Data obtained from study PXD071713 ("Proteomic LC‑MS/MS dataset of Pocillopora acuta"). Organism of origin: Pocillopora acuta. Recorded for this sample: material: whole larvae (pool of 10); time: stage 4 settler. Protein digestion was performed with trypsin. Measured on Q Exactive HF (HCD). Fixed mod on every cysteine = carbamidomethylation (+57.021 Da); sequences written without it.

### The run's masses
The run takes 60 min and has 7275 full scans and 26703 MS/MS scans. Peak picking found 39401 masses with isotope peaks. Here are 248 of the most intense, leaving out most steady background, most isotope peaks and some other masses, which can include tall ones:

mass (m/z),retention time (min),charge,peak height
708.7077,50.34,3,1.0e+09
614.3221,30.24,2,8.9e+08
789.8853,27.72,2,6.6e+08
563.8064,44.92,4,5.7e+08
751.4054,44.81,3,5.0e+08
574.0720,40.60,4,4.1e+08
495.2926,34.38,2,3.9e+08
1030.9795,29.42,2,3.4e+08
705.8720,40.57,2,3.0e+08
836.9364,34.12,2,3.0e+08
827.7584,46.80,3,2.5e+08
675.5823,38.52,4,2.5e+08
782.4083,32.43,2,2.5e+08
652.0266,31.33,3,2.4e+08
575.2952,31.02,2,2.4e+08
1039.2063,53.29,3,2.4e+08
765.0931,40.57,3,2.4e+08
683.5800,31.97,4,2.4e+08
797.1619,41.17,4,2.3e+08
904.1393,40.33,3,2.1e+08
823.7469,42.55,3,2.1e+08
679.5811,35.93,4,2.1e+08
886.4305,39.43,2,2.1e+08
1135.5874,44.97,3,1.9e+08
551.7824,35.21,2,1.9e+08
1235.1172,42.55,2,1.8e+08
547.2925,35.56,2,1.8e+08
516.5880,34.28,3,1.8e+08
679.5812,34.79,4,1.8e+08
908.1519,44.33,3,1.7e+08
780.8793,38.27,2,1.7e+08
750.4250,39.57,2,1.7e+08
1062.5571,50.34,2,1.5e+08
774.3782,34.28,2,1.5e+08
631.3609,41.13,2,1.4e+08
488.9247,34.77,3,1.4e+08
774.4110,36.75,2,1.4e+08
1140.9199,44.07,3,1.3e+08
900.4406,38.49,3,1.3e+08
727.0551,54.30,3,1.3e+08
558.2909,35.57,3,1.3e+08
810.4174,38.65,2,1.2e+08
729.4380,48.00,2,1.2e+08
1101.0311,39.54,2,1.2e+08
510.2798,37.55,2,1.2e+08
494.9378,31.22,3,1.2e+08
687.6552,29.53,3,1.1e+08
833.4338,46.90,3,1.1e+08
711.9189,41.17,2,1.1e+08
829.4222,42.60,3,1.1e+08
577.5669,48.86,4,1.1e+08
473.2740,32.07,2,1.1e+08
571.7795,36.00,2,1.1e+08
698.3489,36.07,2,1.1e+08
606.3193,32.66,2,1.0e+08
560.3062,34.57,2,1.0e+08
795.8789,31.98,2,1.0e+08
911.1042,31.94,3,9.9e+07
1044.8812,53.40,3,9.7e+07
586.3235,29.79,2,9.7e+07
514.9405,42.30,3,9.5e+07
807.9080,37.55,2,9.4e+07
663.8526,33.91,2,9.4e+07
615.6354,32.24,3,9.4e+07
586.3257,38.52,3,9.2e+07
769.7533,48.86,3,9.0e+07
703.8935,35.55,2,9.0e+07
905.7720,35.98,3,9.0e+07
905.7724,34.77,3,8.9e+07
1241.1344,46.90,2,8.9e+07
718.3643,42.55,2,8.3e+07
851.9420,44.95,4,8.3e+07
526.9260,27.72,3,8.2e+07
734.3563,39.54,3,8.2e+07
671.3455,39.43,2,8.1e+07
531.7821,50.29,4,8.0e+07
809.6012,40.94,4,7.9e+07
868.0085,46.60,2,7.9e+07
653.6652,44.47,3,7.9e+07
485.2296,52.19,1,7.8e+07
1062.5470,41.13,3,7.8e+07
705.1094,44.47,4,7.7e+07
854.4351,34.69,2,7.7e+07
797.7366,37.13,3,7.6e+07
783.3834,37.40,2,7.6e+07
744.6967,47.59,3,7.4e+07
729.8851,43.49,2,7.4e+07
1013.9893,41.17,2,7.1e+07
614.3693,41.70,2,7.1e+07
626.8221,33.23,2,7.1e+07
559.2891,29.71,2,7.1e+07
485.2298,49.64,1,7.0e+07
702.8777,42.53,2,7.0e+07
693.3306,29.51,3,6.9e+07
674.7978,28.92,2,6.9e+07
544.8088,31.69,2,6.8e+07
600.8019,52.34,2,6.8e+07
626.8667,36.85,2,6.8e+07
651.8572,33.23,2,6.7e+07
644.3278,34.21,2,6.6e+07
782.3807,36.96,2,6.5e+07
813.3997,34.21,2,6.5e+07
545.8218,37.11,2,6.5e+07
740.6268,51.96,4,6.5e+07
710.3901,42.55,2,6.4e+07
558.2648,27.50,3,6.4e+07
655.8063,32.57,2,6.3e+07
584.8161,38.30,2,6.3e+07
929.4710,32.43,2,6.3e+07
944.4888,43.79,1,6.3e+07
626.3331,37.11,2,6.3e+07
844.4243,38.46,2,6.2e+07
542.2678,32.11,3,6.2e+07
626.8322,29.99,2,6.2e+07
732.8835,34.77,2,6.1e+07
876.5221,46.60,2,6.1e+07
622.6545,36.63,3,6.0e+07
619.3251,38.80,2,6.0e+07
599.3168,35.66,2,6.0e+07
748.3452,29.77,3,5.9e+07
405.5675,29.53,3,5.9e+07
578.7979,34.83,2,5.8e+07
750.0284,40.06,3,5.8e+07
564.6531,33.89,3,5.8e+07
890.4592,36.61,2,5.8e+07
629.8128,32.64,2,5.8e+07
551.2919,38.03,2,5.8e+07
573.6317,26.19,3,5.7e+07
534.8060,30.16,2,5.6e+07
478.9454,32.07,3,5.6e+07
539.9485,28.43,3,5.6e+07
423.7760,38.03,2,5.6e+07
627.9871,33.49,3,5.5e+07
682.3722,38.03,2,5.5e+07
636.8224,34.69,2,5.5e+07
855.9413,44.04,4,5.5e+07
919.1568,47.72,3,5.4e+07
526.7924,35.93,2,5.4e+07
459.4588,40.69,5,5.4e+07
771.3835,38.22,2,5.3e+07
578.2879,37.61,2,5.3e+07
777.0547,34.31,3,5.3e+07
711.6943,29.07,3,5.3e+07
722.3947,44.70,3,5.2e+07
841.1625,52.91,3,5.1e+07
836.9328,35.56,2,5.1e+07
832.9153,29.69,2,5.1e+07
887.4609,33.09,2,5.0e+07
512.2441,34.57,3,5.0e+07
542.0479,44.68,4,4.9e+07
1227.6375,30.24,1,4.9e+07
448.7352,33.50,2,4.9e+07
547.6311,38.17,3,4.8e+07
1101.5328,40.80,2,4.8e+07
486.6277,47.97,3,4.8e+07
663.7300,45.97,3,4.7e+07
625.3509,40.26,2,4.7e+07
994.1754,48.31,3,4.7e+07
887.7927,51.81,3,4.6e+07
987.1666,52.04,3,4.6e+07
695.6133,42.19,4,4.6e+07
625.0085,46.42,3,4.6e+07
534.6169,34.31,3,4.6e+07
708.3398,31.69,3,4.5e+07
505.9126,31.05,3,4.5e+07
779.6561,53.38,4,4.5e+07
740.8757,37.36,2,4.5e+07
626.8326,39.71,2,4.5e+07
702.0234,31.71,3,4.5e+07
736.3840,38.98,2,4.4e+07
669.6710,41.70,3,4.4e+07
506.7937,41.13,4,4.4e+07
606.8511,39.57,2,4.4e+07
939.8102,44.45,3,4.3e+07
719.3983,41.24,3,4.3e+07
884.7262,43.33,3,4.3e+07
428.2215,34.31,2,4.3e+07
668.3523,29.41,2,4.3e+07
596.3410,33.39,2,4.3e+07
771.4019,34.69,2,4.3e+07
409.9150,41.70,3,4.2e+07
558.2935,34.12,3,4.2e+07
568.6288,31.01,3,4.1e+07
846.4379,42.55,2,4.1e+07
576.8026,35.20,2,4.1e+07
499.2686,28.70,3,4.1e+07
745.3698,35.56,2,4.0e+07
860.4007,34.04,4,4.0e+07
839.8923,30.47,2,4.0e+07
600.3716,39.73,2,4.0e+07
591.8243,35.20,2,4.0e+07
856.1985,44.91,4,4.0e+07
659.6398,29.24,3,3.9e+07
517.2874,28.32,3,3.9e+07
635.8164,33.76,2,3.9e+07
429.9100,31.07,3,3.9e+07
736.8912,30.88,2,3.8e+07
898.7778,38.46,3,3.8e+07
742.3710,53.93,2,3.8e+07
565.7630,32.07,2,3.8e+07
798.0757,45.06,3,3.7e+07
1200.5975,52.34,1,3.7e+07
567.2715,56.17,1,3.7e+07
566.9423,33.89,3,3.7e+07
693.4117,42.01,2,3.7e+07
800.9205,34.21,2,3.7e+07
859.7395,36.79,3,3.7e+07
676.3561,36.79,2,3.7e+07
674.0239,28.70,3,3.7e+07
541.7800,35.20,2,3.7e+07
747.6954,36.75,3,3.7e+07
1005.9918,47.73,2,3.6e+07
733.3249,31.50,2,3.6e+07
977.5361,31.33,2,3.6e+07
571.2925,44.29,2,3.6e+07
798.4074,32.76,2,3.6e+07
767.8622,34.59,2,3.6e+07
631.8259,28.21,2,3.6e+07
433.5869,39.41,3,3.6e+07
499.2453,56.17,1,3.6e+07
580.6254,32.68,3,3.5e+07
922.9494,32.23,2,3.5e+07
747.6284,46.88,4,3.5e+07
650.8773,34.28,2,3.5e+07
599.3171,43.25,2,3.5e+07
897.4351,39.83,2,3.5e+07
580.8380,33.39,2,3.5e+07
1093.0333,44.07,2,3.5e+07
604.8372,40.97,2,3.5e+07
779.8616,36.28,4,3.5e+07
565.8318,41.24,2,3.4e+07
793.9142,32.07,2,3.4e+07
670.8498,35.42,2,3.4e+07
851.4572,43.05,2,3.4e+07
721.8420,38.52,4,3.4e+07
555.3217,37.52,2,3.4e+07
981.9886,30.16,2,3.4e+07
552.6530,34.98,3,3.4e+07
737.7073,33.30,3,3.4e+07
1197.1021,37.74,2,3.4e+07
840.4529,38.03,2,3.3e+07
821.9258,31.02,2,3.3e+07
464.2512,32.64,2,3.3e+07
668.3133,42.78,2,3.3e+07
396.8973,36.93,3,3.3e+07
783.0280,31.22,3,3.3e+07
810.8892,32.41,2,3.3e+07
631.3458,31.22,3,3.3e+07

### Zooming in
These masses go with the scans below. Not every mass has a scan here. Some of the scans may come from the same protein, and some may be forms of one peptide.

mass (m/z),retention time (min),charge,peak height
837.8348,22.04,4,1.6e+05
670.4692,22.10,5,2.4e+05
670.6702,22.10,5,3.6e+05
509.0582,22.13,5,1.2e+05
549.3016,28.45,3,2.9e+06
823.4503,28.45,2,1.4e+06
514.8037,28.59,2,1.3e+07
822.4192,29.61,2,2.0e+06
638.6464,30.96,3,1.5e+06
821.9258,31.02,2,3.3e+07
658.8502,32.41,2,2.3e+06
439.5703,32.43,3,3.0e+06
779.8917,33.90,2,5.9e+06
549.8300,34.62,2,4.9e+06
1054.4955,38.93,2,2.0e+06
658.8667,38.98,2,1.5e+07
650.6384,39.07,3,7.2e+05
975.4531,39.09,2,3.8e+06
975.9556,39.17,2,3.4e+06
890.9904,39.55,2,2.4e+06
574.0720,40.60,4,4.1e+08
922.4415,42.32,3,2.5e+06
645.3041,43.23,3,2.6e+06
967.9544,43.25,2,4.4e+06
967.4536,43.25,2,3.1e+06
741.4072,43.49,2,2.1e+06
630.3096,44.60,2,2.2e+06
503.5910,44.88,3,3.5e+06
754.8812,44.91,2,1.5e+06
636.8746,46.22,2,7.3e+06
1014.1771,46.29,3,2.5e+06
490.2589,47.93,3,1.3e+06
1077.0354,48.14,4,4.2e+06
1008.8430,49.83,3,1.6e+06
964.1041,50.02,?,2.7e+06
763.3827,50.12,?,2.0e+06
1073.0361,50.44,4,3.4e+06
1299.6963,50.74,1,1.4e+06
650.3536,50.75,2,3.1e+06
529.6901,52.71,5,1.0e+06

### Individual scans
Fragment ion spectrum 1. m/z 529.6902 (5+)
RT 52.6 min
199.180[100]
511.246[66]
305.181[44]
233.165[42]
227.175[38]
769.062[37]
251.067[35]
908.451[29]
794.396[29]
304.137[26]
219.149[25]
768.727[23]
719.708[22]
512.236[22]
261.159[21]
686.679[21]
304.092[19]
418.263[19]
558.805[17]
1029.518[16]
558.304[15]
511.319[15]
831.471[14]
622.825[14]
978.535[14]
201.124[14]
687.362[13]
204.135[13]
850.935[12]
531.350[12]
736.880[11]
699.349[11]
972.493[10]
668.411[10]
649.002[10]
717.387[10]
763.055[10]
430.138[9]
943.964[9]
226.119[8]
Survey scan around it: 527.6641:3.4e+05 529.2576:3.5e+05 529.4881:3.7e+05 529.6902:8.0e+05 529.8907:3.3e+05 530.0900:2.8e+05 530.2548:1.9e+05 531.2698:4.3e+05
Hits:
  IILFVNKDIDEVEHFYHLITGK via the M+1 peak (prob. 98%)
Protein: FAM124 domain-containing protein (pdam_00005903, A0A3M6TB73, Pocillopora damicornis)
Ions assigned:
199.180 a2
305.181 y3
233.165 internal-LF-CO
227.175 b2
769.062 y19³⁺ M+1
908.451 y15²⁺
794.396 y13²⁺
768.727 y19³⁺
719.708 y18³⁺
261.159 internal-LF
686.679 y17³⁺
418.263 y4
558.805 y9²⁺ M+1
1029.518 y17²⁺
558.304 y9²⁺
831.471 y7
622.825 y10²⁺
978.535 y8
201.124 y4-NH3²⁺
204.135 y2
850.935 y14²⁺
531.350 y5
736.880 y12²⁺
972.493 y16²⁺
668.411 y6

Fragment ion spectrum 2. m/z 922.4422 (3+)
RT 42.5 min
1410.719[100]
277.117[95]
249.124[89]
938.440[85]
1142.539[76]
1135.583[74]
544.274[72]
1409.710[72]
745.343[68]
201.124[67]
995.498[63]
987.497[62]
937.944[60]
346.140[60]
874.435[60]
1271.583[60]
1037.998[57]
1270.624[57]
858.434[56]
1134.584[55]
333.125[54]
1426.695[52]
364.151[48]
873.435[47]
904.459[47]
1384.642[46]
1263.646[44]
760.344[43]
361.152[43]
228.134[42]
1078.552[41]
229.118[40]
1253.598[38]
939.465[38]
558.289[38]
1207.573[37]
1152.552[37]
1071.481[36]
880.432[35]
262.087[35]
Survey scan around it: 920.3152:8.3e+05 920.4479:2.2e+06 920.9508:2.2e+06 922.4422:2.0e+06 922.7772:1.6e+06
Hits:
  FESVDITVADFDGVQFHISNPNGEK (prob. 90%)
Protein: Arp2/3 complex 34 kDa subunit (pdam_00004478, A0A3M6URT0, Pocillopora damicornis)
Ions assigned:
277.117 b2
249.124 a2
938.440 y17²⁺ M+1
1142.539 y10
544.274 y5
745.343 y7
201.124 internal-TV
995.498 y9
937.944 y17²⁺
346.140 b3-H2O
1037.998 y19²⁺
1270.624 y11
858.434 y8
1426.695 y13
364.151 b3
873.435 b8-H2O
228.134 internal-VQ
229.118 internal-DI
1253.598 y11-NH3

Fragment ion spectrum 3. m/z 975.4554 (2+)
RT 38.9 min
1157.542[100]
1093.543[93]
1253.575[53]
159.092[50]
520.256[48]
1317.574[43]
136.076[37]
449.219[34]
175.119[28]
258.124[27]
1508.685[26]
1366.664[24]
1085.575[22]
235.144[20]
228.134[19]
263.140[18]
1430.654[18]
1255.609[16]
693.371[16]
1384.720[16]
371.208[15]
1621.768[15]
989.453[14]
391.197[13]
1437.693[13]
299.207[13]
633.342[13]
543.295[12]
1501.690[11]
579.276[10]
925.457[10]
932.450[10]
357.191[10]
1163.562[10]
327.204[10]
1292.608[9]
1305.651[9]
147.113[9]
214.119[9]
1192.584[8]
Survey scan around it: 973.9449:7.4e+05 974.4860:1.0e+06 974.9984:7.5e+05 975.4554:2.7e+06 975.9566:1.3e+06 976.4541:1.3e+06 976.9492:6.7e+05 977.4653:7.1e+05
Hits:
  YVWALCPAGYYM(+15.99)QGVR (prob. 90%)
Protein: Uncharacterized protein (pdam_00025269, A0A3M6UFQ8, Pocillopora damicornis)
Ions assigned:
1157.542 y10
1093.543 y10-CH4SO
1253.575 y11-CH4SO
159.092 imm W
520.256 b4
1317.574 y11
136.076 imm Y
449.219 b3
175.119 y1
258.124 internal-WA
1366.664 y12-CH4SO
235.144 a2
263.140 b2
1430.654 y12
371.208 internal-WAL
989.453 y8
1437.693 y13-CH4SO
633.342 b5
1501.690 y13
579.276 y10²⁺
925.457 y8-CH4SO
357.191 internal-VWA

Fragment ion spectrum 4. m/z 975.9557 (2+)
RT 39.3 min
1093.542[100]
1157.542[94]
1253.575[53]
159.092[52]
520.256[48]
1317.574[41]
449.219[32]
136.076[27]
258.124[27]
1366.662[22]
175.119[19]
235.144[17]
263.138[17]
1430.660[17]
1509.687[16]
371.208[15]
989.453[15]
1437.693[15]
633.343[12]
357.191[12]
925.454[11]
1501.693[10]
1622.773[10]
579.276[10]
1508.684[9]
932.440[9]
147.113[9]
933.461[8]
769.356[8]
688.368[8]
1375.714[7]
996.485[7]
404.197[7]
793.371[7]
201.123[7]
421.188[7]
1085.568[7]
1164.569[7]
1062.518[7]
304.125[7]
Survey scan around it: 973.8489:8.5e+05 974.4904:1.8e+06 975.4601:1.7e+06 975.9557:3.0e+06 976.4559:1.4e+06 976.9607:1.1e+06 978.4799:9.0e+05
Hits:
  YVWALCPAGYYM(+15.99)QGVR via the M+1 peak (prob. 99%)
Protein: Uncharacterized protein (pdam_00025269, A0A3M6UFQ8, Pocillopora damicornis)
Ions assigned:
1093.542 y10-CH4SO
1157.542 y10
1253.575 y11-CH4SO
159.092 imm W
520.256 b4
1317.574 y11
449.219 b3
136.076 imm Y
258.124 internal-WA
1366.662 y12-CH4SO
175.119 y1
235.144 a2
263.138 b2
1430.660 y12
371.208 internal-WAL
989.453 y8
1437.693 y13-CH4SO
633.343 b5
357.191 internal-VWA
925.454 y8-CH4SO
1501.693 y13
579.276 y10²⁺
996.485 y9-CH4SO
793.371 b6

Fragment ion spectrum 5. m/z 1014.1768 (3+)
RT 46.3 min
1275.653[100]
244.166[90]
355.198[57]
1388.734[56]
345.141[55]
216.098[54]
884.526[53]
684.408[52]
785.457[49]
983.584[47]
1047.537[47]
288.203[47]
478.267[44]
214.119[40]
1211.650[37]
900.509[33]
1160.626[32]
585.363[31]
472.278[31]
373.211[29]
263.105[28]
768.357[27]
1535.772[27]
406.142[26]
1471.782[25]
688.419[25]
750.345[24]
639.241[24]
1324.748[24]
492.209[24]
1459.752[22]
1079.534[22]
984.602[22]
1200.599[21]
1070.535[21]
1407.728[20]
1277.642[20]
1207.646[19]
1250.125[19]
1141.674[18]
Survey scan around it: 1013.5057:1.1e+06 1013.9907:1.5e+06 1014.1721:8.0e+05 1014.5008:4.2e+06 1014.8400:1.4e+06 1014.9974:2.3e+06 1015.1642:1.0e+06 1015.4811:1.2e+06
Hits:
  TYQDFLIPSSTYYGGGM(+15.99)SAVVTPIADIR via the M+2 peak (prob. 90%)
Protein: Class II aldolase/adducin N-terminal domain-containing protein (pdam_00003556, A0A3M6V6J9, Pocillopora damicornis)
Ions assigned:
884.526 y8
684.408 y6
785.457 y7
983.584 y9
1047.537 b9-H2O
288.203 y2
768.357 b6
750.345 b6-H2O
1459.752 y15
1079.534 y21²⁺
1070.535 y21-H2O²⁺
1141.674 y11

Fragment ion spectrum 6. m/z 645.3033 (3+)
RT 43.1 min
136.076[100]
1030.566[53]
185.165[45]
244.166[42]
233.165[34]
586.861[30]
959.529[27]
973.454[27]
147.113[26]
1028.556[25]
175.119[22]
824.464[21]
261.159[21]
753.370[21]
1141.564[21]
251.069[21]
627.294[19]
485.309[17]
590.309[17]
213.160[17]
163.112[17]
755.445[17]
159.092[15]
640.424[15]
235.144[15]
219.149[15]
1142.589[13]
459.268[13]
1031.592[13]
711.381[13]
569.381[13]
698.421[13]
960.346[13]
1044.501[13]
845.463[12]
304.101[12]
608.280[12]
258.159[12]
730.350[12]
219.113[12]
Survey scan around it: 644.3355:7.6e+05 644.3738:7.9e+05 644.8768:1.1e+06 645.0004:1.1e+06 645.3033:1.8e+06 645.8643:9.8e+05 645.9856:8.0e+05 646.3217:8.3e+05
Hits:
  YVWALCPAGYYMQGVR (prob. 90%)
Protein: Uncharacterized protein (pdam_00025269, A0A3M6UFQ8, Pocillopora damicornis)
Ions assigned:
136.076 imm Y
973.454 y8
175.119 y1
753.370 y6
1141.564 y10
590.309 y5
159.092 imm W
235.144 a2
459.268 y4
1044.501 y9

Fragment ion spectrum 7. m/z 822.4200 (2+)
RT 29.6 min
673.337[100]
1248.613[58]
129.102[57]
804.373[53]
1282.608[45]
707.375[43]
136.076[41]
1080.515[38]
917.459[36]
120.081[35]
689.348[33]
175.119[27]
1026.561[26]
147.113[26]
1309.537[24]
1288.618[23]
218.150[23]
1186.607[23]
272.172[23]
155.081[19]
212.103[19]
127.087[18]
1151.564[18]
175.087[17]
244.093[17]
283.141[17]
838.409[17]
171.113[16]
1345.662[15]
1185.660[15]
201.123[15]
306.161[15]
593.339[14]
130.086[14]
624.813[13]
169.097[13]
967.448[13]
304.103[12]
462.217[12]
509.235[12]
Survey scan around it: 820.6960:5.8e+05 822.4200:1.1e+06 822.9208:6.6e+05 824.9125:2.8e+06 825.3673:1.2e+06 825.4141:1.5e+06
Hits:
  LGAGPPAYLN(+0.98)NIDEAK (prob. 95%)
Protein: Uncharacterized protein (pdam_00025269, A0A3M6UFQ8, Pocillopora damicornis)
Ions assigned:
673.337 y12²⁺
1248.613 y11
129.102 y1-H2O
804.373 y7
136.076 imm Y
1080.515 y9
917.459 y8
689.348 y6
147.113 y1
218.150 y2
155.081 internal-GP
127.087 internal-GP-CO
1151.564 y10
283.141 internal-GAGP
171.113 b2
1345.662 y12
201.123 y2-NH3
130.086 y1-NH3
624.813 y11²⁺
169.097 internal-PA
462.217 y4

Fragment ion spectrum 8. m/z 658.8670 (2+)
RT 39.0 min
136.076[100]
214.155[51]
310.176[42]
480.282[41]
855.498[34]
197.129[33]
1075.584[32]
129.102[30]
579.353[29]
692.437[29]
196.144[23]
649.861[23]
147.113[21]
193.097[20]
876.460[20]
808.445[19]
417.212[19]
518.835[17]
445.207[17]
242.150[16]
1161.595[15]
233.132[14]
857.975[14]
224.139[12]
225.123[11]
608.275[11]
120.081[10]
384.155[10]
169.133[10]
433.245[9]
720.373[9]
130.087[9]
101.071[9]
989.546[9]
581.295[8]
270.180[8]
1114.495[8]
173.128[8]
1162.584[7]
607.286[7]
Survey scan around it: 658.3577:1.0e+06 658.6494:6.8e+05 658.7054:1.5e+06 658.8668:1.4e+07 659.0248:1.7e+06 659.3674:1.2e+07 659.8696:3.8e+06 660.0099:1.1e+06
Hits:
  QLGYYLVGIYK (prob. 99%)
Protein: Uncharacterized protein (pdam_00025269, A0A3M6UFQ8, Pocillopora damicornis)
Ions assigned:
136.076 imm Y
214.155 a2
310.176 y2
480.282 y4
855.498 y7
1075.584 y9
129.102 y1-H2O
579.353 y5
692.437 y6
649.861 prec-H2O²⁺
147.113 y1
876.460 b8-H2O
445.207 b4-NH3
242.150 b2
224.139 b2-H2O
225.123 b2-NH3
608.275 b5-NH3
384.155 internal-GYY
433.245 internal-YLVG
720.373 b6-H2O
130.087 y1-NH3
101.071 a1
989.546 b9-H2O
270.180 internal-LVG
607.286 b5-H2O

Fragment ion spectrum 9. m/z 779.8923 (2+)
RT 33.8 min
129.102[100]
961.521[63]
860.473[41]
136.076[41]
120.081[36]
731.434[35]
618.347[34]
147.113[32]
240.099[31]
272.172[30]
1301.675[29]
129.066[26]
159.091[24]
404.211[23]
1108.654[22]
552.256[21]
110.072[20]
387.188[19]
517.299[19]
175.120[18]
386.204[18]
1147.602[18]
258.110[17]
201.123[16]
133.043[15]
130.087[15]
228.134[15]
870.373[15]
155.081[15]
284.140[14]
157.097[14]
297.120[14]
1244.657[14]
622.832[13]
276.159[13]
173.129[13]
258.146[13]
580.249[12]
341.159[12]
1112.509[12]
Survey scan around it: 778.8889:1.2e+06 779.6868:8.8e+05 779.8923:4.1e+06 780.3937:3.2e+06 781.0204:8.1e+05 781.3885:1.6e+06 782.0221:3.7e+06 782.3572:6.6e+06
Hits:
  EQGPWTELTIQEK (prob. 99%)
Protein: Cytochrome c oxidase subunit 4 (pdam_00002402, A0A3M6UTE7, Pocillopora damicornis)
Ions assigned:
129.102 y1-H2O
961.521 y8
860.473 y7
731.434 y6
618.347 y5
147.113 y1
240.099 b2-H2O
1301.675 y11
159.091 imm W
404.211 y3
387.188 y3-NH3
517.299 y4
386.204 y3-H2O
1147.602 y9
258.110 b2
130.087 y1-NH3
155.081 internal-GP
284.140 internal-PW
297.120 b3-H2O
1244.657 y10
622.832 y10²⁺
276.159 y2
258.146 y2-H2O
580.249 b5-H2O
341.159 internal-GPW

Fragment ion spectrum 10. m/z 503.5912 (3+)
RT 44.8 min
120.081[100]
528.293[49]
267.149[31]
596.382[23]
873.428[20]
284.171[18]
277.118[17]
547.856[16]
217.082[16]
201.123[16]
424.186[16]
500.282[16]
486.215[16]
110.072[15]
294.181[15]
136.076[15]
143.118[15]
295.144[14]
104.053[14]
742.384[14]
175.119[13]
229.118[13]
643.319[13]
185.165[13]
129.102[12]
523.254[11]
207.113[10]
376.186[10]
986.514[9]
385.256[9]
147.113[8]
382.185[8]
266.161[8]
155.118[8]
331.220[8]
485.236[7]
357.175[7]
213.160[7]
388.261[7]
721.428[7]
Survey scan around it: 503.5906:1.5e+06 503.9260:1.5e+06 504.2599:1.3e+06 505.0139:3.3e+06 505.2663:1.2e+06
Hits:
  FFEVIMVDPFHK (prob. 99%)
Protein: Ribosomal protein L15 (pdam_00007406, A0A3M6V5T0, Pocillopora damicornis)
Ions assigned:
120.081 imm F
528.293 y4
267.149 a2
873.428 y7
284.171 y2
277.118 internal-FE
201.123 internal-EV-CO
424.186 b3
110.072 imm H
295.144 b2
104.053 imm M
742.384 y6
229.118 internal-EV
643.319 y5
185.165 internal-VI-CO
129.102 y1-H2O
523.254 b4
376.186 internal-FEV
986.514 y8
147.113 y1
382.185 internal-PFH
266.161 y2-H2O
213.160 internal-VI

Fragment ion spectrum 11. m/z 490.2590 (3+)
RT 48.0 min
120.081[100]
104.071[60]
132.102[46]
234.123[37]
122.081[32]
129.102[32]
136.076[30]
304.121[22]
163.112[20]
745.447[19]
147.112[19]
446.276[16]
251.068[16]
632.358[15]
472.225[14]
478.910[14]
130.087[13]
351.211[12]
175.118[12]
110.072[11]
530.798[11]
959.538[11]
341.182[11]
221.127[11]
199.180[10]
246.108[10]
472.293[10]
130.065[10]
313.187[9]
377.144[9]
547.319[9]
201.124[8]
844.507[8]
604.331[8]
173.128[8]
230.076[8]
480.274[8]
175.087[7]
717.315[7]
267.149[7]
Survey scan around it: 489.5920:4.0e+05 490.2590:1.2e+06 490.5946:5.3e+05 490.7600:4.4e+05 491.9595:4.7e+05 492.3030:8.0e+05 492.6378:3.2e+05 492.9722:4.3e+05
Hits:
  NFFTDVLDKIEK (prob. 99%)
Protein: Receptor expression-enhancing protein (PMEA_00020547, A0AAU9VVF2, Pocillopora meandrina)
Ions assigned:
120.081 imm F
234.123 a2
129.102 y1-H2O
745.447 y6
147.112 y1
632.358 y5
130.087 y1-NH3
530.798 y9²⁺
959.538 y8
844.507 y7
604.331 y10²⁺
480.274 y8²⁺

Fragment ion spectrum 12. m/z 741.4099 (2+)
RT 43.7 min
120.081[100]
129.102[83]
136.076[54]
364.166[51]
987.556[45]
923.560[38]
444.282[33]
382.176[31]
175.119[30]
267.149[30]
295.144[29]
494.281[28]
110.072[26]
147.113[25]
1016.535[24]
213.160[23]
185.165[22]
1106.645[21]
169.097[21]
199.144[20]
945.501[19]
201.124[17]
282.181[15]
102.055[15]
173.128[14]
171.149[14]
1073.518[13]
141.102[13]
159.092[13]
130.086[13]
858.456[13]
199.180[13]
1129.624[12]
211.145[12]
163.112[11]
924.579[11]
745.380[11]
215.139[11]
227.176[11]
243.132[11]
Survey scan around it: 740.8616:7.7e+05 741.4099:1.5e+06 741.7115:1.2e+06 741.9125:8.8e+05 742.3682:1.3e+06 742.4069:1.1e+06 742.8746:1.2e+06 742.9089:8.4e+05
Hits:
  FFSIPM(+15.99)SVLPTVK (prob. 90%)
Protein: Probable glycerol kinase (PMEA_00008545, A0AAU9WNN9, Pocillopora meandrina)
Ions assigned:
120.081 imm F
129.102 y1-H2O
364.166 b3-H2O
987.556 y9
923.560 y9-CH4SO
444.282 y4
382.176 b3
267.149 a2
295.144 b2
494.281 y9²⁺
147.113 y1
130.086 y1-NH3

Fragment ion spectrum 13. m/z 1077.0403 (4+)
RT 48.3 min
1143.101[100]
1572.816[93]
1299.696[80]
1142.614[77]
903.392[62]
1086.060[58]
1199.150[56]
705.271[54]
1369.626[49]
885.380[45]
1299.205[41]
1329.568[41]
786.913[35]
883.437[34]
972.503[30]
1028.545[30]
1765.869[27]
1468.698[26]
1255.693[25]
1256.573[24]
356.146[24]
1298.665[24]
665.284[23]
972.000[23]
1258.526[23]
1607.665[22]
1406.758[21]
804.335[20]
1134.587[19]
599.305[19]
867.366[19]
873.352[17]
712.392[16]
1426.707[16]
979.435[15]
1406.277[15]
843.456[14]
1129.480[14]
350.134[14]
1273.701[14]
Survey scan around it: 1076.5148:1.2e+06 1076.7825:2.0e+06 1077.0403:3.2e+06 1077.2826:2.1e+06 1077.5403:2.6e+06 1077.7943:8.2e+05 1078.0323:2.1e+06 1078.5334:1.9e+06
Hits:
  VYGSFM(+15.99)TTPEEAYDVSLLIDLEQLPSDEKEKEELIQK via the M+2 peak (prob. 90%)
Protein: Arp2/3 complex 34 kDa subunit (pdam_00004478, A0A3M6URT0, Pocillopora damicornis)
Ions assigned:
1572.816 y13
1299.696 y22²⁺ M+1
1142.614 y19²⁺
903.392 b8
1086.060 y18²⁺
1199.150 y20²⁺
705.271 internal-PEEAYD
885.380 b8-H2O
1299.205 y22²⁺
1329.568 b12
786.913 y13²⁺
972.503 y16²⁺ M+1
1028.545 y17²⁺
1255.693 y21²⁺
356.146 internal-PEE
972.000 y16²⁺
1258.526 b11
1607.665 b14
843.456 y14²⁺
1129.480 b10
350.134 internal-AYD
1273.701 y10

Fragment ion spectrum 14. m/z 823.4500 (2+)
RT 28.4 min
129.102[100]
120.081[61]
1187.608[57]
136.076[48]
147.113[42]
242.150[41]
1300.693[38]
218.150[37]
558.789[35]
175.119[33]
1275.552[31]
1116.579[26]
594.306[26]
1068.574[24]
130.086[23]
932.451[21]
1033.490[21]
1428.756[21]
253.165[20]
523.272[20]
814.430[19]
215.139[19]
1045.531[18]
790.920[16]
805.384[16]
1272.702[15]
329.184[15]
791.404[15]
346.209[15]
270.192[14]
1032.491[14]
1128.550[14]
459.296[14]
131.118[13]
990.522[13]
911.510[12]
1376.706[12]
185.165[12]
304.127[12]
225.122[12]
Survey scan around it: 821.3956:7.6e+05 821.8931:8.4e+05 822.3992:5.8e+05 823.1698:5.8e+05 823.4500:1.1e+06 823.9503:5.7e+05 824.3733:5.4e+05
Hits:
  IRPEYGSELAALQAK (prob. 99%)
Protein: Cytochrome c oxidase subunit 4 (pdam_00002402, A0A3M6UTE7, Pocillopora damicornis)
Ions assigned:
129.102 y1-H2O
1187.608 b11
136.076 imm Y
147.113 y1
242.150 internal-LQ
1300.693 b12
218.150 y2
558.789 b10²⁺
1116.579 b10
594.306 b11²⁺
130.086 y1-NH3
932.451 b8
1428.756 b13
253.165 b2-NH3
523.272 b9²⁺
1045.531 b9
1272.702 a12
329.184 y3-NH3
346.209 y3
270.192 b2
459.296 y4
1376.706 y13

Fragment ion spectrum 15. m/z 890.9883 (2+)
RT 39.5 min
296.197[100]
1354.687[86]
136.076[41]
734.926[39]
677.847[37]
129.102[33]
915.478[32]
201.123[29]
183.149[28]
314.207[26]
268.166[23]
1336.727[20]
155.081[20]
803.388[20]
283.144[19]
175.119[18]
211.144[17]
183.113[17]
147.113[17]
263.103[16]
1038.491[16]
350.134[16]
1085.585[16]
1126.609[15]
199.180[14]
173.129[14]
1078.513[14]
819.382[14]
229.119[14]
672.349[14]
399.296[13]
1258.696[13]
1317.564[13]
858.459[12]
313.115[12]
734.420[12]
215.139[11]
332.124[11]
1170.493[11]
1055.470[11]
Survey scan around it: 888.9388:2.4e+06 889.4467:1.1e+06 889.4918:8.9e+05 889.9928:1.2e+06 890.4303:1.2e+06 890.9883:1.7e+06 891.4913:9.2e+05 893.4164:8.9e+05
Hits:
  VTLIPGDGIGPEISDAVK (prob. 90%)
Protein: Isocitrate dehydrogenase [NAD] subunit, mitochondrial (pdam_00009049, A0A3M6T9N2, Pocillopora damicornis)
Ions assigned:
296.197 b3-H2O
1354.687 y14
677.847 y14²⁺
129.102 y1-H2O
915.478 y9
201.123 b2
183.149 internal-IP-CO
314.207 b3
268.166 internal-IPG
155.081 internal-PG
211.144 internal-IP
183.113 b2-H2O
147.113 y1
1085.585 y11
173.129 a2
858.459 y8
215.139 internal-TL

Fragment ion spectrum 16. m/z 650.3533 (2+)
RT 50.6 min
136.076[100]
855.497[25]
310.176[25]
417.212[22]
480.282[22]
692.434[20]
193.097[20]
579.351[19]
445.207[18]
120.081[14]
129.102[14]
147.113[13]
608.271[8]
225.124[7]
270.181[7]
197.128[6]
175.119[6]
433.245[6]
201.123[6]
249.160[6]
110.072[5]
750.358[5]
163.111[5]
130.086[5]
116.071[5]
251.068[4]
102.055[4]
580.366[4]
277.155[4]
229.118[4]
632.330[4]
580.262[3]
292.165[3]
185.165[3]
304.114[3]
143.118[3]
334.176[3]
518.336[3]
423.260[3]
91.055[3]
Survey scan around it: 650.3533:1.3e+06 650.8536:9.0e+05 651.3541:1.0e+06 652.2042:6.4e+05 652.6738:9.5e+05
Compared with scan 8, the neutral mass is about 17.03 Da lighter. The peaks in common include scan 8's y1, y2, y4, y5, y6 and y7. Shifted by that mass: that scan's b2 to 225.124.
Hits:
  (-17.03)-QLGYYLVGIYK (prob. 99%)
Protein: Uncharacterized protein (pdam_00025269, A0A3M6UFQ8, Pocillopora damicornis)
Ions assigned:
136.076 imm Y
855.497 y7
310.176 y2
417.212 a4
480.282 y4
692.434 y6
579.351 y5
445.207 b4
129.102 y1-H2O
147.113 y1
608.271 b5
225.124 b2
270.181 internal-LVG
197.128 a2
433.245 internal-YLVG
249.160 internal-YL-CO
130.086 y1-NH3
277.155 internal-YL
292.165 y2-H2O
334.176 internal-LGY
423.260 y3

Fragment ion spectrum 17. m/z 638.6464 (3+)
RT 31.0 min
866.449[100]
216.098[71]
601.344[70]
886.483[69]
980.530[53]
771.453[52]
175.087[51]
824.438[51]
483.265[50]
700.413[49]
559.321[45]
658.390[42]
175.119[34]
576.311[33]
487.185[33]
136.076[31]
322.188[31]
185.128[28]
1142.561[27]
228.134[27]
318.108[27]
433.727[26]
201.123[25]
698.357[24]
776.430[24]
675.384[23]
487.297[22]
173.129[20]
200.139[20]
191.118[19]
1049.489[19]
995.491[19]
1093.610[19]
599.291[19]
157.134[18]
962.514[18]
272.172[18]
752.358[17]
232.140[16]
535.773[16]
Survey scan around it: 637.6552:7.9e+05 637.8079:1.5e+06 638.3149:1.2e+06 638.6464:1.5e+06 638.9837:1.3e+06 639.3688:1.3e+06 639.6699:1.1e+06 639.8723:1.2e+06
Hits:
  SQINTDIFEPAVDTHAR (prob. 90%)
Protein: Probable glycerol kinase (PMEA_00008545, A0AAU9WNN9, Pocillopora meandrina)
Ions assigned:
866.449 y8
216.098 b2
175.119 y1
1142.561 y10
433.727 y8²⁺
698.357 y6
995.491 y9
599.291 y5

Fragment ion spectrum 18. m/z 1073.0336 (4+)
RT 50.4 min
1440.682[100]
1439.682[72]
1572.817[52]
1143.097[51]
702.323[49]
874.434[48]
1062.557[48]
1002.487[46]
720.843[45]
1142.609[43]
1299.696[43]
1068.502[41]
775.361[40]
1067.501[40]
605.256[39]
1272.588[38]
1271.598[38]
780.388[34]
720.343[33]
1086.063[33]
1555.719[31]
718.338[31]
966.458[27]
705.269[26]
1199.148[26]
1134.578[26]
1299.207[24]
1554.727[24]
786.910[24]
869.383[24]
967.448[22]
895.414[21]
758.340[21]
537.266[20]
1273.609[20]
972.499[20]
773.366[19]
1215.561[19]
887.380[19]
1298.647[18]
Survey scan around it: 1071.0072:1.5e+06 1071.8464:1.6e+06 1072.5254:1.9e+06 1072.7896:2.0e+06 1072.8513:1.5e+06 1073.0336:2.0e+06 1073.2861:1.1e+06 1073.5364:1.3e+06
Hits:
  VYGSFMTTPEEAYDVSLLIDLEQLPSDEKEKEELIQK via the M+2 peak (prob. 60%)
  other (prob. 40%)
Protein: Arp2/3 complex 34 kDa subunit (pdam_00004478, A0A3M6URT0, Pocillopora damicornis), if the peptide is right
Ions assigned:
1572.817 y13
1142.609 y19²⁺
1086.063 y18²⁺
1199.148 y20²⁺
1299.207 y22²⁺
786.910 y13²⁺
869.383 b8-H2O

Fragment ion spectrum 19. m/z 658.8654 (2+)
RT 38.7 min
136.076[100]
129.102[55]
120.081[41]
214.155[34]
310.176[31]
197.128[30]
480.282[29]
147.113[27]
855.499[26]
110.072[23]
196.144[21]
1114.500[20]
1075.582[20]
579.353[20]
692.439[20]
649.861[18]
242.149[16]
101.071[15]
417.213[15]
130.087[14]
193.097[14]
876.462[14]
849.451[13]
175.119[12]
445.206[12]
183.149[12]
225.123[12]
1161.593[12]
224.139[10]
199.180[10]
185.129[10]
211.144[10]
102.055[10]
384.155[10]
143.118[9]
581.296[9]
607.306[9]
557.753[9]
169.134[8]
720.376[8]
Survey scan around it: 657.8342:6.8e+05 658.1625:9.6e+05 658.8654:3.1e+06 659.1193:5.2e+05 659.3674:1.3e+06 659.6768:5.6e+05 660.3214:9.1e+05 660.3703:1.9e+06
The same precursor as scan 8 and at about the same time. Recurring here: scan 8's b2, y1, y2, y4, y5, y6, y7 and y9.
Hits:
  QLGYYLVGIYK (prob. 99%)
Protein: Uncharacterized protein (pdam_00025269, A0A3M6UFQ8, Pocillopora damicornis)
Ions assigned:
136.076 imm Y
129.102 y1-H2O
214.155 a2
310.176 y2
480.282 y4
147.113 y1
855.499 y7
1075.582 y9
579.353 y5
692.439 y6
649.861 prec-H2O²⁺
242.149 b2
101.071 a1
130.087 y1-NH3
876.462 b8-H2O
445.206 b4-NH3
225.123 b2-NH3
224.139 b2-H2O
384.155 internal-GYY
720.376 b6-H2O

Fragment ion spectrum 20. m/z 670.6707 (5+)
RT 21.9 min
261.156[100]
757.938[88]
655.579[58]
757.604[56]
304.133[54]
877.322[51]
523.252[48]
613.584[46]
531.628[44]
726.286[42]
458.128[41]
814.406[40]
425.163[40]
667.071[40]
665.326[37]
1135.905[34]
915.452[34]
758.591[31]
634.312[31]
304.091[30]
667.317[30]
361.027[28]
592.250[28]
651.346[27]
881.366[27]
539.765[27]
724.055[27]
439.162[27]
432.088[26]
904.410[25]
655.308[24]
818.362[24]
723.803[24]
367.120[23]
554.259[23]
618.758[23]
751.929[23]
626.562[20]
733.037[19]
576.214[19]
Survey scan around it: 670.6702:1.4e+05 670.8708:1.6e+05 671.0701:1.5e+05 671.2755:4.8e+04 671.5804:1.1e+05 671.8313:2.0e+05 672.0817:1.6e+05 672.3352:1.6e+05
Hits:
  CCHPQGHPNSFEHCYDEDYTYKFDNK via the M+1 peak (prob. 90%)
Protein: Uncharacterized protein (pdam_00025269, A0A3M6UFQ8, Pocillopora damicornis)
Ions assigned:
261.156 y2
757.938 b18³⁺ M+1
757.604 b18³⁺
877.322 b7
523.252 y4
726.286 b12²⁺
458.128 b3
814.406 y6
667.071 prec-NH3⁵⁺
1135.905 b18²⁺
915.452 y7
634.312 y5-NH3
651.346 y5
539.765 y8²⁺
439.162 b7²⁺
554.259 internal-YKFD

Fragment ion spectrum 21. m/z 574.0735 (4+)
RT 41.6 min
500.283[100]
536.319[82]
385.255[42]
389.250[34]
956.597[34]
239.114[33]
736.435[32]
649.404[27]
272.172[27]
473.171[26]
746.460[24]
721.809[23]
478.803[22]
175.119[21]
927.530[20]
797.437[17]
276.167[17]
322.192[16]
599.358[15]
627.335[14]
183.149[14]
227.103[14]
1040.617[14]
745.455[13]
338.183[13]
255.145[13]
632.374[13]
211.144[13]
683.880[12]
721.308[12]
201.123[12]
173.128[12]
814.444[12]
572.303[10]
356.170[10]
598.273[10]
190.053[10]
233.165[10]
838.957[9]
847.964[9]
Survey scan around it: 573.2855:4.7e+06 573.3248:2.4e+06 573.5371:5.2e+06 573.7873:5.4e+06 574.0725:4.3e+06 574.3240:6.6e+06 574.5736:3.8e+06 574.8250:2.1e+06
Hits: no confident match
Seems to contain ions of: THVDCDKLPEMDLSLFITR (4+, m/z 573.29): y1 175.119, b2 239.114, y2 276.167, b3 338.183, y3 389.250, y4 536.319, y5 649.404, y6 736.435

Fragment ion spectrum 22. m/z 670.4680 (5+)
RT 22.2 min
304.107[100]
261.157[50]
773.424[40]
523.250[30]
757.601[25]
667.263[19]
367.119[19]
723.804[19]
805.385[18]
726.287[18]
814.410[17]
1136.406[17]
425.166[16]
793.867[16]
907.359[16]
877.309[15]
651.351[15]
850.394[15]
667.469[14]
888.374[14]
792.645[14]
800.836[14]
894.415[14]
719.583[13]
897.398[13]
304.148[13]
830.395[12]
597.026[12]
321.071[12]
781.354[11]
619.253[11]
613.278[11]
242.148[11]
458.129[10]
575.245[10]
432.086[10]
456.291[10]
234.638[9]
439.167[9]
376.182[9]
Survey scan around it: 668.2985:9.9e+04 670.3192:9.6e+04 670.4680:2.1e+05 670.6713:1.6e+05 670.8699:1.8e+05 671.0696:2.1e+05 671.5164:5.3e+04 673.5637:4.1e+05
Hits:
  CCHPQGHPNSFEHCYDEDYTYKFDNK (prob. 90%)
Protein: Uncharacterized protein (pdam_00025269, A0A3M6UFQ8, Pocillopora damicornis)
Ions assigned:
261.157 y2
523.250 y4
757.601 b18³⁺
726.287 b12²⁺
814.410 y6
877.309 b7
651.351 y5
800.836 y12²⁺
321.071 b2
458.129 b3
575.245 internal-PNSFE
439.167 b7²⁺
376.182 y3

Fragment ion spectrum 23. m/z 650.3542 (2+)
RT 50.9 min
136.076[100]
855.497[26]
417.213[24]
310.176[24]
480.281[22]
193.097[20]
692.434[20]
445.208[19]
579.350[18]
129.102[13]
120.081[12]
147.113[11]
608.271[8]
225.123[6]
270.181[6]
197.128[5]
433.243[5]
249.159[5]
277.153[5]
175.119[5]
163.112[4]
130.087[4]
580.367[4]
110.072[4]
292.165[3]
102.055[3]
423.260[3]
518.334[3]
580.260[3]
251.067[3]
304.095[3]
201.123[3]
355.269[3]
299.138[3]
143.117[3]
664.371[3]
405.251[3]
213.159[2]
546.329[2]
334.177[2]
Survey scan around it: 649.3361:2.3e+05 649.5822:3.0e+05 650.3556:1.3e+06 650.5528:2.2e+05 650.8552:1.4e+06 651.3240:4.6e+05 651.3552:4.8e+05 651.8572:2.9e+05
The same precursor as scan 16 and at about the same time. Recurring here: that scan's b5, y1, y2, y3, y4, y5, y6 and y7.
Hits:
  (-17.03)-QLGYYLVGIYK (prob. 99%)
Protein: Uncharacterized protein (pdam_00025269, A0A3M6UFQ8, Pocillopora damicornis)
Ions assigned:
136.076 imm Y
855.497 y7
417.213 a4
310.176 y2
480.281 y4
692.434 y6
445.208 b4
579.350 y5
129.102 y1-H2O
147.113 y1
608.271 b5
225.123 b2
270.181 internal-LVG
197.128 a2
433.243 internal-YLVG
249.159 internal-YL-CO
277.153 internal-YL
130.087 y1-NH3
292.165 y2-H2O
423.260 y3
405.251 y3-H2O
213.159 internal-LV
334.177 internal-LGY

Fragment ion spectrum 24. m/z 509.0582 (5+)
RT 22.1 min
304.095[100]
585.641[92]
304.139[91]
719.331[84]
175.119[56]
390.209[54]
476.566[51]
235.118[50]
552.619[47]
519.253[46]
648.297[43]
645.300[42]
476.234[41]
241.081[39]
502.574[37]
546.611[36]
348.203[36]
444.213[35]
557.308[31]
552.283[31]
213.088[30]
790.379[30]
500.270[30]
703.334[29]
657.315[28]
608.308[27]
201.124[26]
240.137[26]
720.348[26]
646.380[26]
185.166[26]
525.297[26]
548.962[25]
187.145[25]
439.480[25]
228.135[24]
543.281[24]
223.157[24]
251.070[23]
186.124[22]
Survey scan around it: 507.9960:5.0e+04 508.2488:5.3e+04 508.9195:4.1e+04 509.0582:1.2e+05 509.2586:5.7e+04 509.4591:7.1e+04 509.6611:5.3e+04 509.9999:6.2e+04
Hits:
  KIFSPHLEPPAHYHPAAEESQR (prob. 90%)
Protein: FAM124 domain-containing protein (pdam_00005903, A0A3M6TB73, Pocillopora damicornis)
Ions assigned:
719.331 y6
175.119 y1
390.209 y3
552.619 b14³⁺ M+1
519.253 y4
648.297 y5
348.203 internal-PHL
444.213 y8²⁺
552.283 b14³⁺
790.379 y7
703.334 internal-PPAHYH
608.308 b16³⁺
525.297 b9²⁺
186.124 b3-H2O²⁺

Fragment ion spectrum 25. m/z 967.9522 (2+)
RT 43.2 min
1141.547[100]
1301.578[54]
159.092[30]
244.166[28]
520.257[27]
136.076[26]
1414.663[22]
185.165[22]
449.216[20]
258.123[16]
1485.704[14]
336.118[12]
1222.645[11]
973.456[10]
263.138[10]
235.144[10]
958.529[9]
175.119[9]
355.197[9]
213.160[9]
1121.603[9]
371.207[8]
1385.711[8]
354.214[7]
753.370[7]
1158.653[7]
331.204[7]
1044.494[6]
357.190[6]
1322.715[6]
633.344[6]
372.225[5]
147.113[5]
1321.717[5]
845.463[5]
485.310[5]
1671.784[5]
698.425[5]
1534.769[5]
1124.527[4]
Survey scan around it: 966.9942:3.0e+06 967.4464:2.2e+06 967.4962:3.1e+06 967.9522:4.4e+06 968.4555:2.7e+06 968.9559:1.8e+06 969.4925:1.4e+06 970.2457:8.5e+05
Hits:
  YVWALCPAGYYMQGVR via the M+1 peak (prob. 99%)
Protein: Uncharacterized protein (pdam_00025269, A0A3M6UFQ8, Pocillopora damicornis)
Ions assigned:
1141.547 y10
1301.578 y11
159.092 imm W
520.257 b4
136.076 imm Y
1414.663 y12
449.216 b3
258.123 internal-WA
1485.704 y13
973.456 y8
263.138 b2
235.144 a2
175.119 y1
371.207 internal-WAL
753.370 y6
331.204 y3
1044.494 y9
357.190 internal-VWA
633.344 b5
1671.784 y14
1124.527 y10-NH3

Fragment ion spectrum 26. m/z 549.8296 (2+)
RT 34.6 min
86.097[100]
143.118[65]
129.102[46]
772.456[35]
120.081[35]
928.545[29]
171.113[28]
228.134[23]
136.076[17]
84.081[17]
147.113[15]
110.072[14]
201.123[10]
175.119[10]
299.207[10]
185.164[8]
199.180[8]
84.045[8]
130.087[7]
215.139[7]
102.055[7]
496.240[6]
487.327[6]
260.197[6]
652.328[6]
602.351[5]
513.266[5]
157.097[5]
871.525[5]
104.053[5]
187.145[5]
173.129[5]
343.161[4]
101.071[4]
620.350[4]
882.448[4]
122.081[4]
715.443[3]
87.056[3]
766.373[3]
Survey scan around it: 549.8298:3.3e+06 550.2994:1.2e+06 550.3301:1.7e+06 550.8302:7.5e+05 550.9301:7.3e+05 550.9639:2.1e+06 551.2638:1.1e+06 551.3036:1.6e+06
Hits:
  AVGVGIDNLIK (prob. 99%)
Protein: Class II aldolase/adducin N-terminal domain-containing protein (pdam_00003556, A0A3M6V6J9, Pocillopora damicornis)
Ions assigned:
86.097 imm L/I
143.118 a2
129.102 y1-H2O
772.456 y7
928.545 y9
171.113 b2
228.134 b3
84.081 imm K-NH3
147.113 y1
130.087 y1-NH3
487.327 y4
260.197 y2
602.351 y5
157.097 internal-VG
871.525 y8
343.161 internal-IDN
87.056 imm N

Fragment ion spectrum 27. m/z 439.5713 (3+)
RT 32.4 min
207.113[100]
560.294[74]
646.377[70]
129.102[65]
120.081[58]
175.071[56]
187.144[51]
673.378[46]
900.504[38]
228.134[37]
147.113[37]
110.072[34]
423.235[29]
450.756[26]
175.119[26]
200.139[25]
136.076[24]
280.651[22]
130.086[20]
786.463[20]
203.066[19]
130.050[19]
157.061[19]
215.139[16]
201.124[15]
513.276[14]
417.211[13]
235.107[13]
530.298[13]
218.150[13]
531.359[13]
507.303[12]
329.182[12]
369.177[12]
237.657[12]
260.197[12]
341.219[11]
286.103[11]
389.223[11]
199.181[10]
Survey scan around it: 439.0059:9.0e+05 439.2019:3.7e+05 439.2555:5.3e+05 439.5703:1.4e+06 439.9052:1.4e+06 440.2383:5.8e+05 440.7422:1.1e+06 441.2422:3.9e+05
Hits:
  DSTINLIHTFR (prob. 99%)
Protein: Arp2/3 complex 34 kDa subunit (pdam_00004478, A0A3M6URT0, Pocillopora damicornis)
Ions assigned:
560.294 y4
120.081 imm F
175.071 a2
187.144 internal-TI-CO
673.378 y5
900.504 y7
228.134 internal-IN
110.072 imm H
423.235 y3
450.756 y7²⁺
175.119 y1
200.139 internal-IN-CO
280.651 y4²⁺
786.463 y6
203.066 b2
215.139 internal-TI
507.303 y8²⁺
329.182 internal-TIN
341.219 internal-INL
286.103 b3-H2O

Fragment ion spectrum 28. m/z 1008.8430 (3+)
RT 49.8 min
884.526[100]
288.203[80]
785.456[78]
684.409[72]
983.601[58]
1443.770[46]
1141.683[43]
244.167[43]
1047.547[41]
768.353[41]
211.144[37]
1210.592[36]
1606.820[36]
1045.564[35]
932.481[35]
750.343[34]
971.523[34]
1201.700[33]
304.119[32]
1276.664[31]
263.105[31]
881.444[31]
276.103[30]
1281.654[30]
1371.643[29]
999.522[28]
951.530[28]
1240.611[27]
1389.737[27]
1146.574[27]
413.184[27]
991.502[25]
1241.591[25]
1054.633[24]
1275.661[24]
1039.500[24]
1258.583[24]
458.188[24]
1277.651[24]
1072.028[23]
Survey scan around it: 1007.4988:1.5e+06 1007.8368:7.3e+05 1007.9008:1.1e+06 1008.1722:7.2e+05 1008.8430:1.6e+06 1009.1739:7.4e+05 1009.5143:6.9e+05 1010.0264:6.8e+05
Hits:
  TYQDFLIPSSTYYGGGMSAVVTPIADIR via the M+2 peak (prob. 90%)
Protein: Class II aldolase/adducin N-terminal domain-containing protein (pdam_00003556, A0A3M6V6J9, Pocillopora damicornis)
Ions assigned:
884.526 y8
288.203 y2
785.456 y7
684.409 y6
983.601 y9
1443.770 y15
768.353 b6
211.144 internal-IP
1606.820 y16
750.343 b6-H2O
263.105 internal-DF
881.444 b7
276.103 internal-GMS
1054.633 y10

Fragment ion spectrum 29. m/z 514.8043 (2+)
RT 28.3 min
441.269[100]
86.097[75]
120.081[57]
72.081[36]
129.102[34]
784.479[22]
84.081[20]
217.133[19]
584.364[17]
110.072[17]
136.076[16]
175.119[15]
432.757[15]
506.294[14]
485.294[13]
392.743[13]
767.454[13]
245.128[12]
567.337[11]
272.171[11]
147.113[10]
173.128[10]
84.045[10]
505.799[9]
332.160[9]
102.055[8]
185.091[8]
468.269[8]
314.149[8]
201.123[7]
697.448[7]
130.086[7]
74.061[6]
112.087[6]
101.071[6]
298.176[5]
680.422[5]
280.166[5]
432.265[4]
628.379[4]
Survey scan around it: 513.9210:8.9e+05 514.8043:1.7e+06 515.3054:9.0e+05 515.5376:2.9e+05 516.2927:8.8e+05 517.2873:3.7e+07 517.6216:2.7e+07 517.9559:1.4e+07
Hits:
  TTEIRRPR (prob. 90%)
Protein: Apical junction molecule ajm1 alpha/beta domain-containing protein (pdam_00021218, A0A3M6V1H8, Pocillopora damicornis)
Ions assigned:
86.097 imm L/I
584.364 y4
175.119 y1
506.294 prec-NH3²⁺
567.337 y4-NH3
272.171 y2
84.045 imm E-H2O
505.799 prec-H2O²⁺
102.055 imm E
185.091 b2-H2O
697.448 y5
74.061 a1
112.087 imm R-NH3
680.422 y5-NH3

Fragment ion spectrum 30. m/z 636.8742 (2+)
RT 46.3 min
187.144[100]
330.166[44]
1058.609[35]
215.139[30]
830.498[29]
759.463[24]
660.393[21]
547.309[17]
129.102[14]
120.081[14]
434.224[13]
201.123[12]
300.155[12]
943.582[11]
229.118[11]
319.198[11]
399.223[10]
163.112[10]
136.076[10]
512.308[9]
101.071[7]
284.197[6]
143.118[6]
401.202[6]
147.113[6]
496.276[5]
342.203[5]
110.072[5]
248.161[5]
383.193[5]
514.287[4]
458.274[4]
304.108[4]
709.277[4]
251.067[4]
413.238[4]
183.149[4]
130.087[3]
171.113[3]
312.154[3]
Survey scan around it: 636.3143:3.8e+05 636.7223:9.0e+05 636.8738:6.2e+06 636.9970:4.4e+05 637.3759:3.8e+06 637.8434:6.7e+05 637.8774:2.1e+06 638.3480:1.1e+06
Hits:
  TLDLAVILDATK (prob. 99%)
Protein: VWFA domain-containing protein (pdam_00018725, A0A3M6UQ56, Pocillopora damicornis)
Ions assigned:
187.144 a2
330.166 b3
1058.609 y10
215.139 b2
830.498 y8
759.463 y7
660.393 y6
547.309 y5
129.102 y1-H2O
434.224 y4
201.123 internal-LD-CO
300.155 internal-DLA
943.582 y9
229.118 internal-LD
319.198 y3
399.223 internal-DLAV
284.197 internal-LAV
143.118 internal-AV-CO
401.202 internal-LDAT
147.113 y1
496.276 b5-H2O
342.203 internal-LDL
248.161 y2
514.287 b5
413.238 internal-LDLA
130.087 y1-NH3
171.113 internal-AV
312.154 b3-H2O

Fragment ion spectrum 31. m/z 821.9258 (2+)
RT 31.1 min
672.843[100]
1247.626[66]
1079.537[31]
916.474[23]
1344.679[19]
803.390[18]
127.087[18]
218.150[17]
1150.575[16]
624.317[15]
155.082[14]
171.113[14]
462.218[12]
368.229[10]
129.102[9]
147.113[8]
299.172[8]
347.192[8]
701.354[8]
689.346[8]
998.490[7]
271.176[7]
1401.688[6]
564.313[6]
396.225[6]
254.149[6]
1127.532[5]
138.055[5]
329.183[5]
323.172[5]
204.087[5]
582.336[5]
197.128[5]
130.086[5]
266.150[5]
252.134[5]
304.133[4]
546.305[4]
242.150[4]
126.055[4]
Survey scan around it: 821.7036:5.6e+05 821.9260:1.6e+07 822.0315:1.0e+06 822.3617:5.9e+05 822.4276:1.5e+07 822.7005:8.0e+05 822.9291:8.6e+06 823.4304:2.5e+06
Relative to scan 7, the neutral mass is about 0.99 Da lighter. Recurring here: scan 7's b2, y1, y2, y4 and y6. Moved by the same mass: that scan's y7 to 803.390, y8 to 916.474, y9 to 1079.537, y10 to 1150.575, y11 to 1247.626.
Hits:
  LGAGPPAYLNNIDEAK (prob. 99%)
Protein: Uncharacterized protein (pdam_00025269, A0A3M6UFQ8, Pocillopora damicornis)
Ions assigned:
672.843 y12²⁺
1247.626 y11
1079.537 y9
916.474 y8
1344.679 y12
803.390 y7
127.087 internal-GP-CO
218.150 y2
1150.575 y10
624.317 y11²⁺
155.082 internal-GP
171.113 b2
462.218 y4
368.229 a5
129.102 y1-H2O
147.113 y1
299.172 b4
347.192 y3
701.354 y13²⁺
689.346 y6
271.176 a4
1401.688 y13
564.313 b7
396.225 b5
329.183 y3-H2O
323.172 internal-AGPP
130.086 y1-NH3
266.150 internal-PPA
252.134 internal-GPP
546.305 b7-H2O
242.150 b3

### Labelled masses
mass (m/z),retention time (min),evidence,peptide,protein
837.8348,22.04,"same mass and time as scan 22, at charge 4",CCHPQGHPNSFEHCYDEDYTYKFDNK,Uncharacterized protein (A0A3M6UFQ8)
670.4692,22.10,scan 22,CCHPQGHPNSFEHCYDEDYTYKFDNK,Uncharacterized protein (A0A3M6UFQ8)
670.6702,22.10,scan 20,CCHPQGHPNSFEHCYDEDYTYKFDNK via the M+1 peak,Uncharacterized protein (A0A3M6UFQ8)
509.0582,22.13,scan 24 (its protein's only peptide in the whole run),KIFSPHLEPPAHYHPAAEESQR,FAM124 domain-containing protein (A0A3M6TB73) (rests on one peptide)
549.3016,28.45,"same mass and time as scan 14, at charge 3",IRPEYGSELAALQAK,Cytochrome c oxidase subunit 4 (A0A3M6UTE7)
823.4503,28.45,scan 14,IRPEYGSELAALQAK,Cytochrome c oxidase subunit 4 (A0A3M6UTE7)
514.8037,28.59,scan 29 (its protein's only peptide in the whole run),TTEIRRPR,Apical junction molecule ajm1 alpha/beta domain-containing protein (A0A3M6V1H8) (rests on one peptide)
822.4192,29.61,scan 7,LGAGPPAYLN(+0.98)NIDEAK,Uncharacterized protein (A0A3M6UFQ8)
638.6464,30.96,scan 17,SQINTDIFEPAVDTHAR,Probable glycerol kinase (A0AAU9WNN9)
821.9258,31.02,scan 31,LGAGPPAYLNNIDEAK,Uncharacterized protein (A0A3M6UFQ8)
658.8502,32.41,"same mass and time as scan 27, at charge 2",DSTINLIHTFR,Arp2/3 complex 34 kDa subunit (A0A3M6URT0)
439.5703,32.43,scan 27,DSTINLIHTFR,Arp2/3 complex 34 kDa subunit (A0A3M6URT0)
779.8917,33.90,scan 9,EQGPWTELTIQEK,Cytochrome c oxidase subunit 4 (A0A3M6UTE7)
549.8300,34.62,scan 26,AVGVGIDNLIK,Class II aldolase/adducin N-terminal domain-containing protein (A0A3M6V6J9)
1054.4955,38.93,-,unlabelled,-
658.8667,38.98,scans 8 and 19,QLGYYLVGIYK,Uncharacterized protein (A0A3M6UFQ8)
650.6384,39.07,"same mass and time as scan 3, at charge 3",YVWALCPAGYYM(+15.99)QGVR,Uncharacterized protein (A0A3M6UFQ8)
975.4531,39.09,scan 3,YVWALCPAGYYM(+15.99)QGVR,Uncharacterized protein (A0A3M6UFQ8)
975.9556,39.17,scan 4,YVWALCPAGYYM(+15.99)QGVR via the M+1 peak,Uncharacterized protein (A0A3M6UFQ8)
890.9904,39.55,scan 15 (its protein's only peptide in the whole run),VTLIPGDGIGPEISDAVK,"Isocitrate dehydrogenase [NAD] subunit, mitochondrial (A0A3M6T9N2) (rests on one peptide)"
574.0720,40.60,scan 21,unlabelled,-
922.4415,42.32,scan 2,FESVDITVADFDGVQFHISNPNGEK,Arp2/3 complex 34 kDa subunit (A0A3M6URT0)
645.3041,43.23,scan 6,YVWALCPAGYYMQGVR,Uncharacterized protein (A0A3M6UFQ8)
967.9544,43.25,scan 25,YVWALCPAGYYMQGVR via the M+1 peak,Uncharacterized protein (A0A3M6UFQ8)
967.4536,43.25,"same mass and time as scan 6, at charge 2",YVWALCPAGYYMQGVR,Uncharacterized protein (A0A3M6UFQ8)
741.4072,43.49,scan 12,FFSIPM(+15.99)SVLPTVK,Probable glycerol kinase (A0AAU9WNN9)
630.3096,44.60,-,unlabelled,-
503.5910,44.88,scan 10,FFEVIMVDPFHK,Ribosomal protein L15 (A0A3M6V5T0)
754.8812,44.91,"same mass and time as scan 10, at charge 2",FFEVIMVDPFHK,Ribosomal protein L15 (A0A3M6V5T0)
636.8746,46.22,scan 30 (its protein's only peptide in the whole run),TLDLAVILDATK,VWFA domain-containing protein (A0A3M6UQ56) (rests on one peptide)
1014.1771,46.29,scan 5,TYQDFLIPSSTYYGGGM(+15.99)SAVVTPIADIR via the M+2 peak,Class II aldolase/adducin N-terminal domain-containing protein (A0A3M6V6J9)
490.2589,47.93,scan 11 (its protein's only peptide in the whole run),NFFTDVLDKIEK,Receptor expression-enhancing protein (A0AAU9VVF2) (rests on one peptide)
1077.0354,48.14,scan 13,VYGSFM(+15.99)TTPEEAYDVSLLIDLEQLPSDEKEKEELIQK via the M+2 peak,Arp2/3 complex 34 kDa subunit (A0A3M6URT0)
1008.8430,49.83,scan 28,TYQDFLIPSSTYYGGGMSAVVTPIADIR via the M+2 peak,Class II aldolase/adducin N-terminal domain-containing protein (A0A3M6V6J9)
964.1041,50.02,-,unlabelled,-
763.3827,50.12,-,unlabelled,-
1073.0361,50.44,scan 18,VYGSFMTTPEEAYDVSLLIDLEQLPSDEKEKEELIQK via the M+2 peak (uncertain),"Arp2/3 complex 34 kDa subunit (A0A3M6URT0), if the peptide is right"
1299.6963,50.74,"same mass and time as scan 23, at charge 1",(-17.03)-QLGYYLVGIYK,Uncharacterized protein (A0A3M6UFQ8)
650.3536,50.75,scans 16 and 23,(-17.03)-QLGYYLVGIYK,Uncharacterized protein (A0A3M6UFQ8)
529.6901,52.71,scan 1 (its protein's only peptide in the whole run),IILFVNKDIDEVEHFYHLITGK via the M+1 peak,FAM124 domain-containing protein (A0A3M6TB73) (rests on one peptide)

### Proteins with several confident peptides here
- Scans 1 and 24: 2 peptides of FAM124 domain-containing protein (pdam_00005903, A0A3M6TB73, Pocillopora damicornis). These scans cover residues 48-69 and 324-345 of its 433 residues.
- Scans 2, 13 and 27: 3 peptides of Arp2/3 complex 34 kDa subunit (pdam_00004478, A0A3M6URT0, Pocillopora damicornis). These scans cover residues 24-48, 75-111 and 237-247 of its 460 residues. Scan 18 may belong here too.
- Scans 3, 4, 6, 7, 8, 16, 19, 20, 22, 23, 25 and 31: 4 peptides of Uncharacterized protein (pdam_00025269, A0A3M6UFQ8, Pocillopora damicornis). These scans cover residues 126-183 and 190-200 of its 363 residues.
- Scans 5, 26 and 28: 2 peptides of Class II aldolase/adducin N-terminal domain-containing protein (pdam_00003556, A0A3M6V6J9, Pocillopora damicornis). These scans cover residues 80-107 and 307-317 of its 593 residues.
- Scans 9 and 14: 2 peptides of Cytochrome c oxidase subunit 4 (pdam_00002402, A0A3M6UTE7, Pocillopora damicornis). These scans cover residues 51-78 of its 161 residues.
- Scans 12 and 17: 2 peptides of Probable glycerol kinase (PMEA_00008545, A0AAU9WNN9, Pocillopora meandrina). These scans cover residues 257-269 and 516-532 of its 587 residues.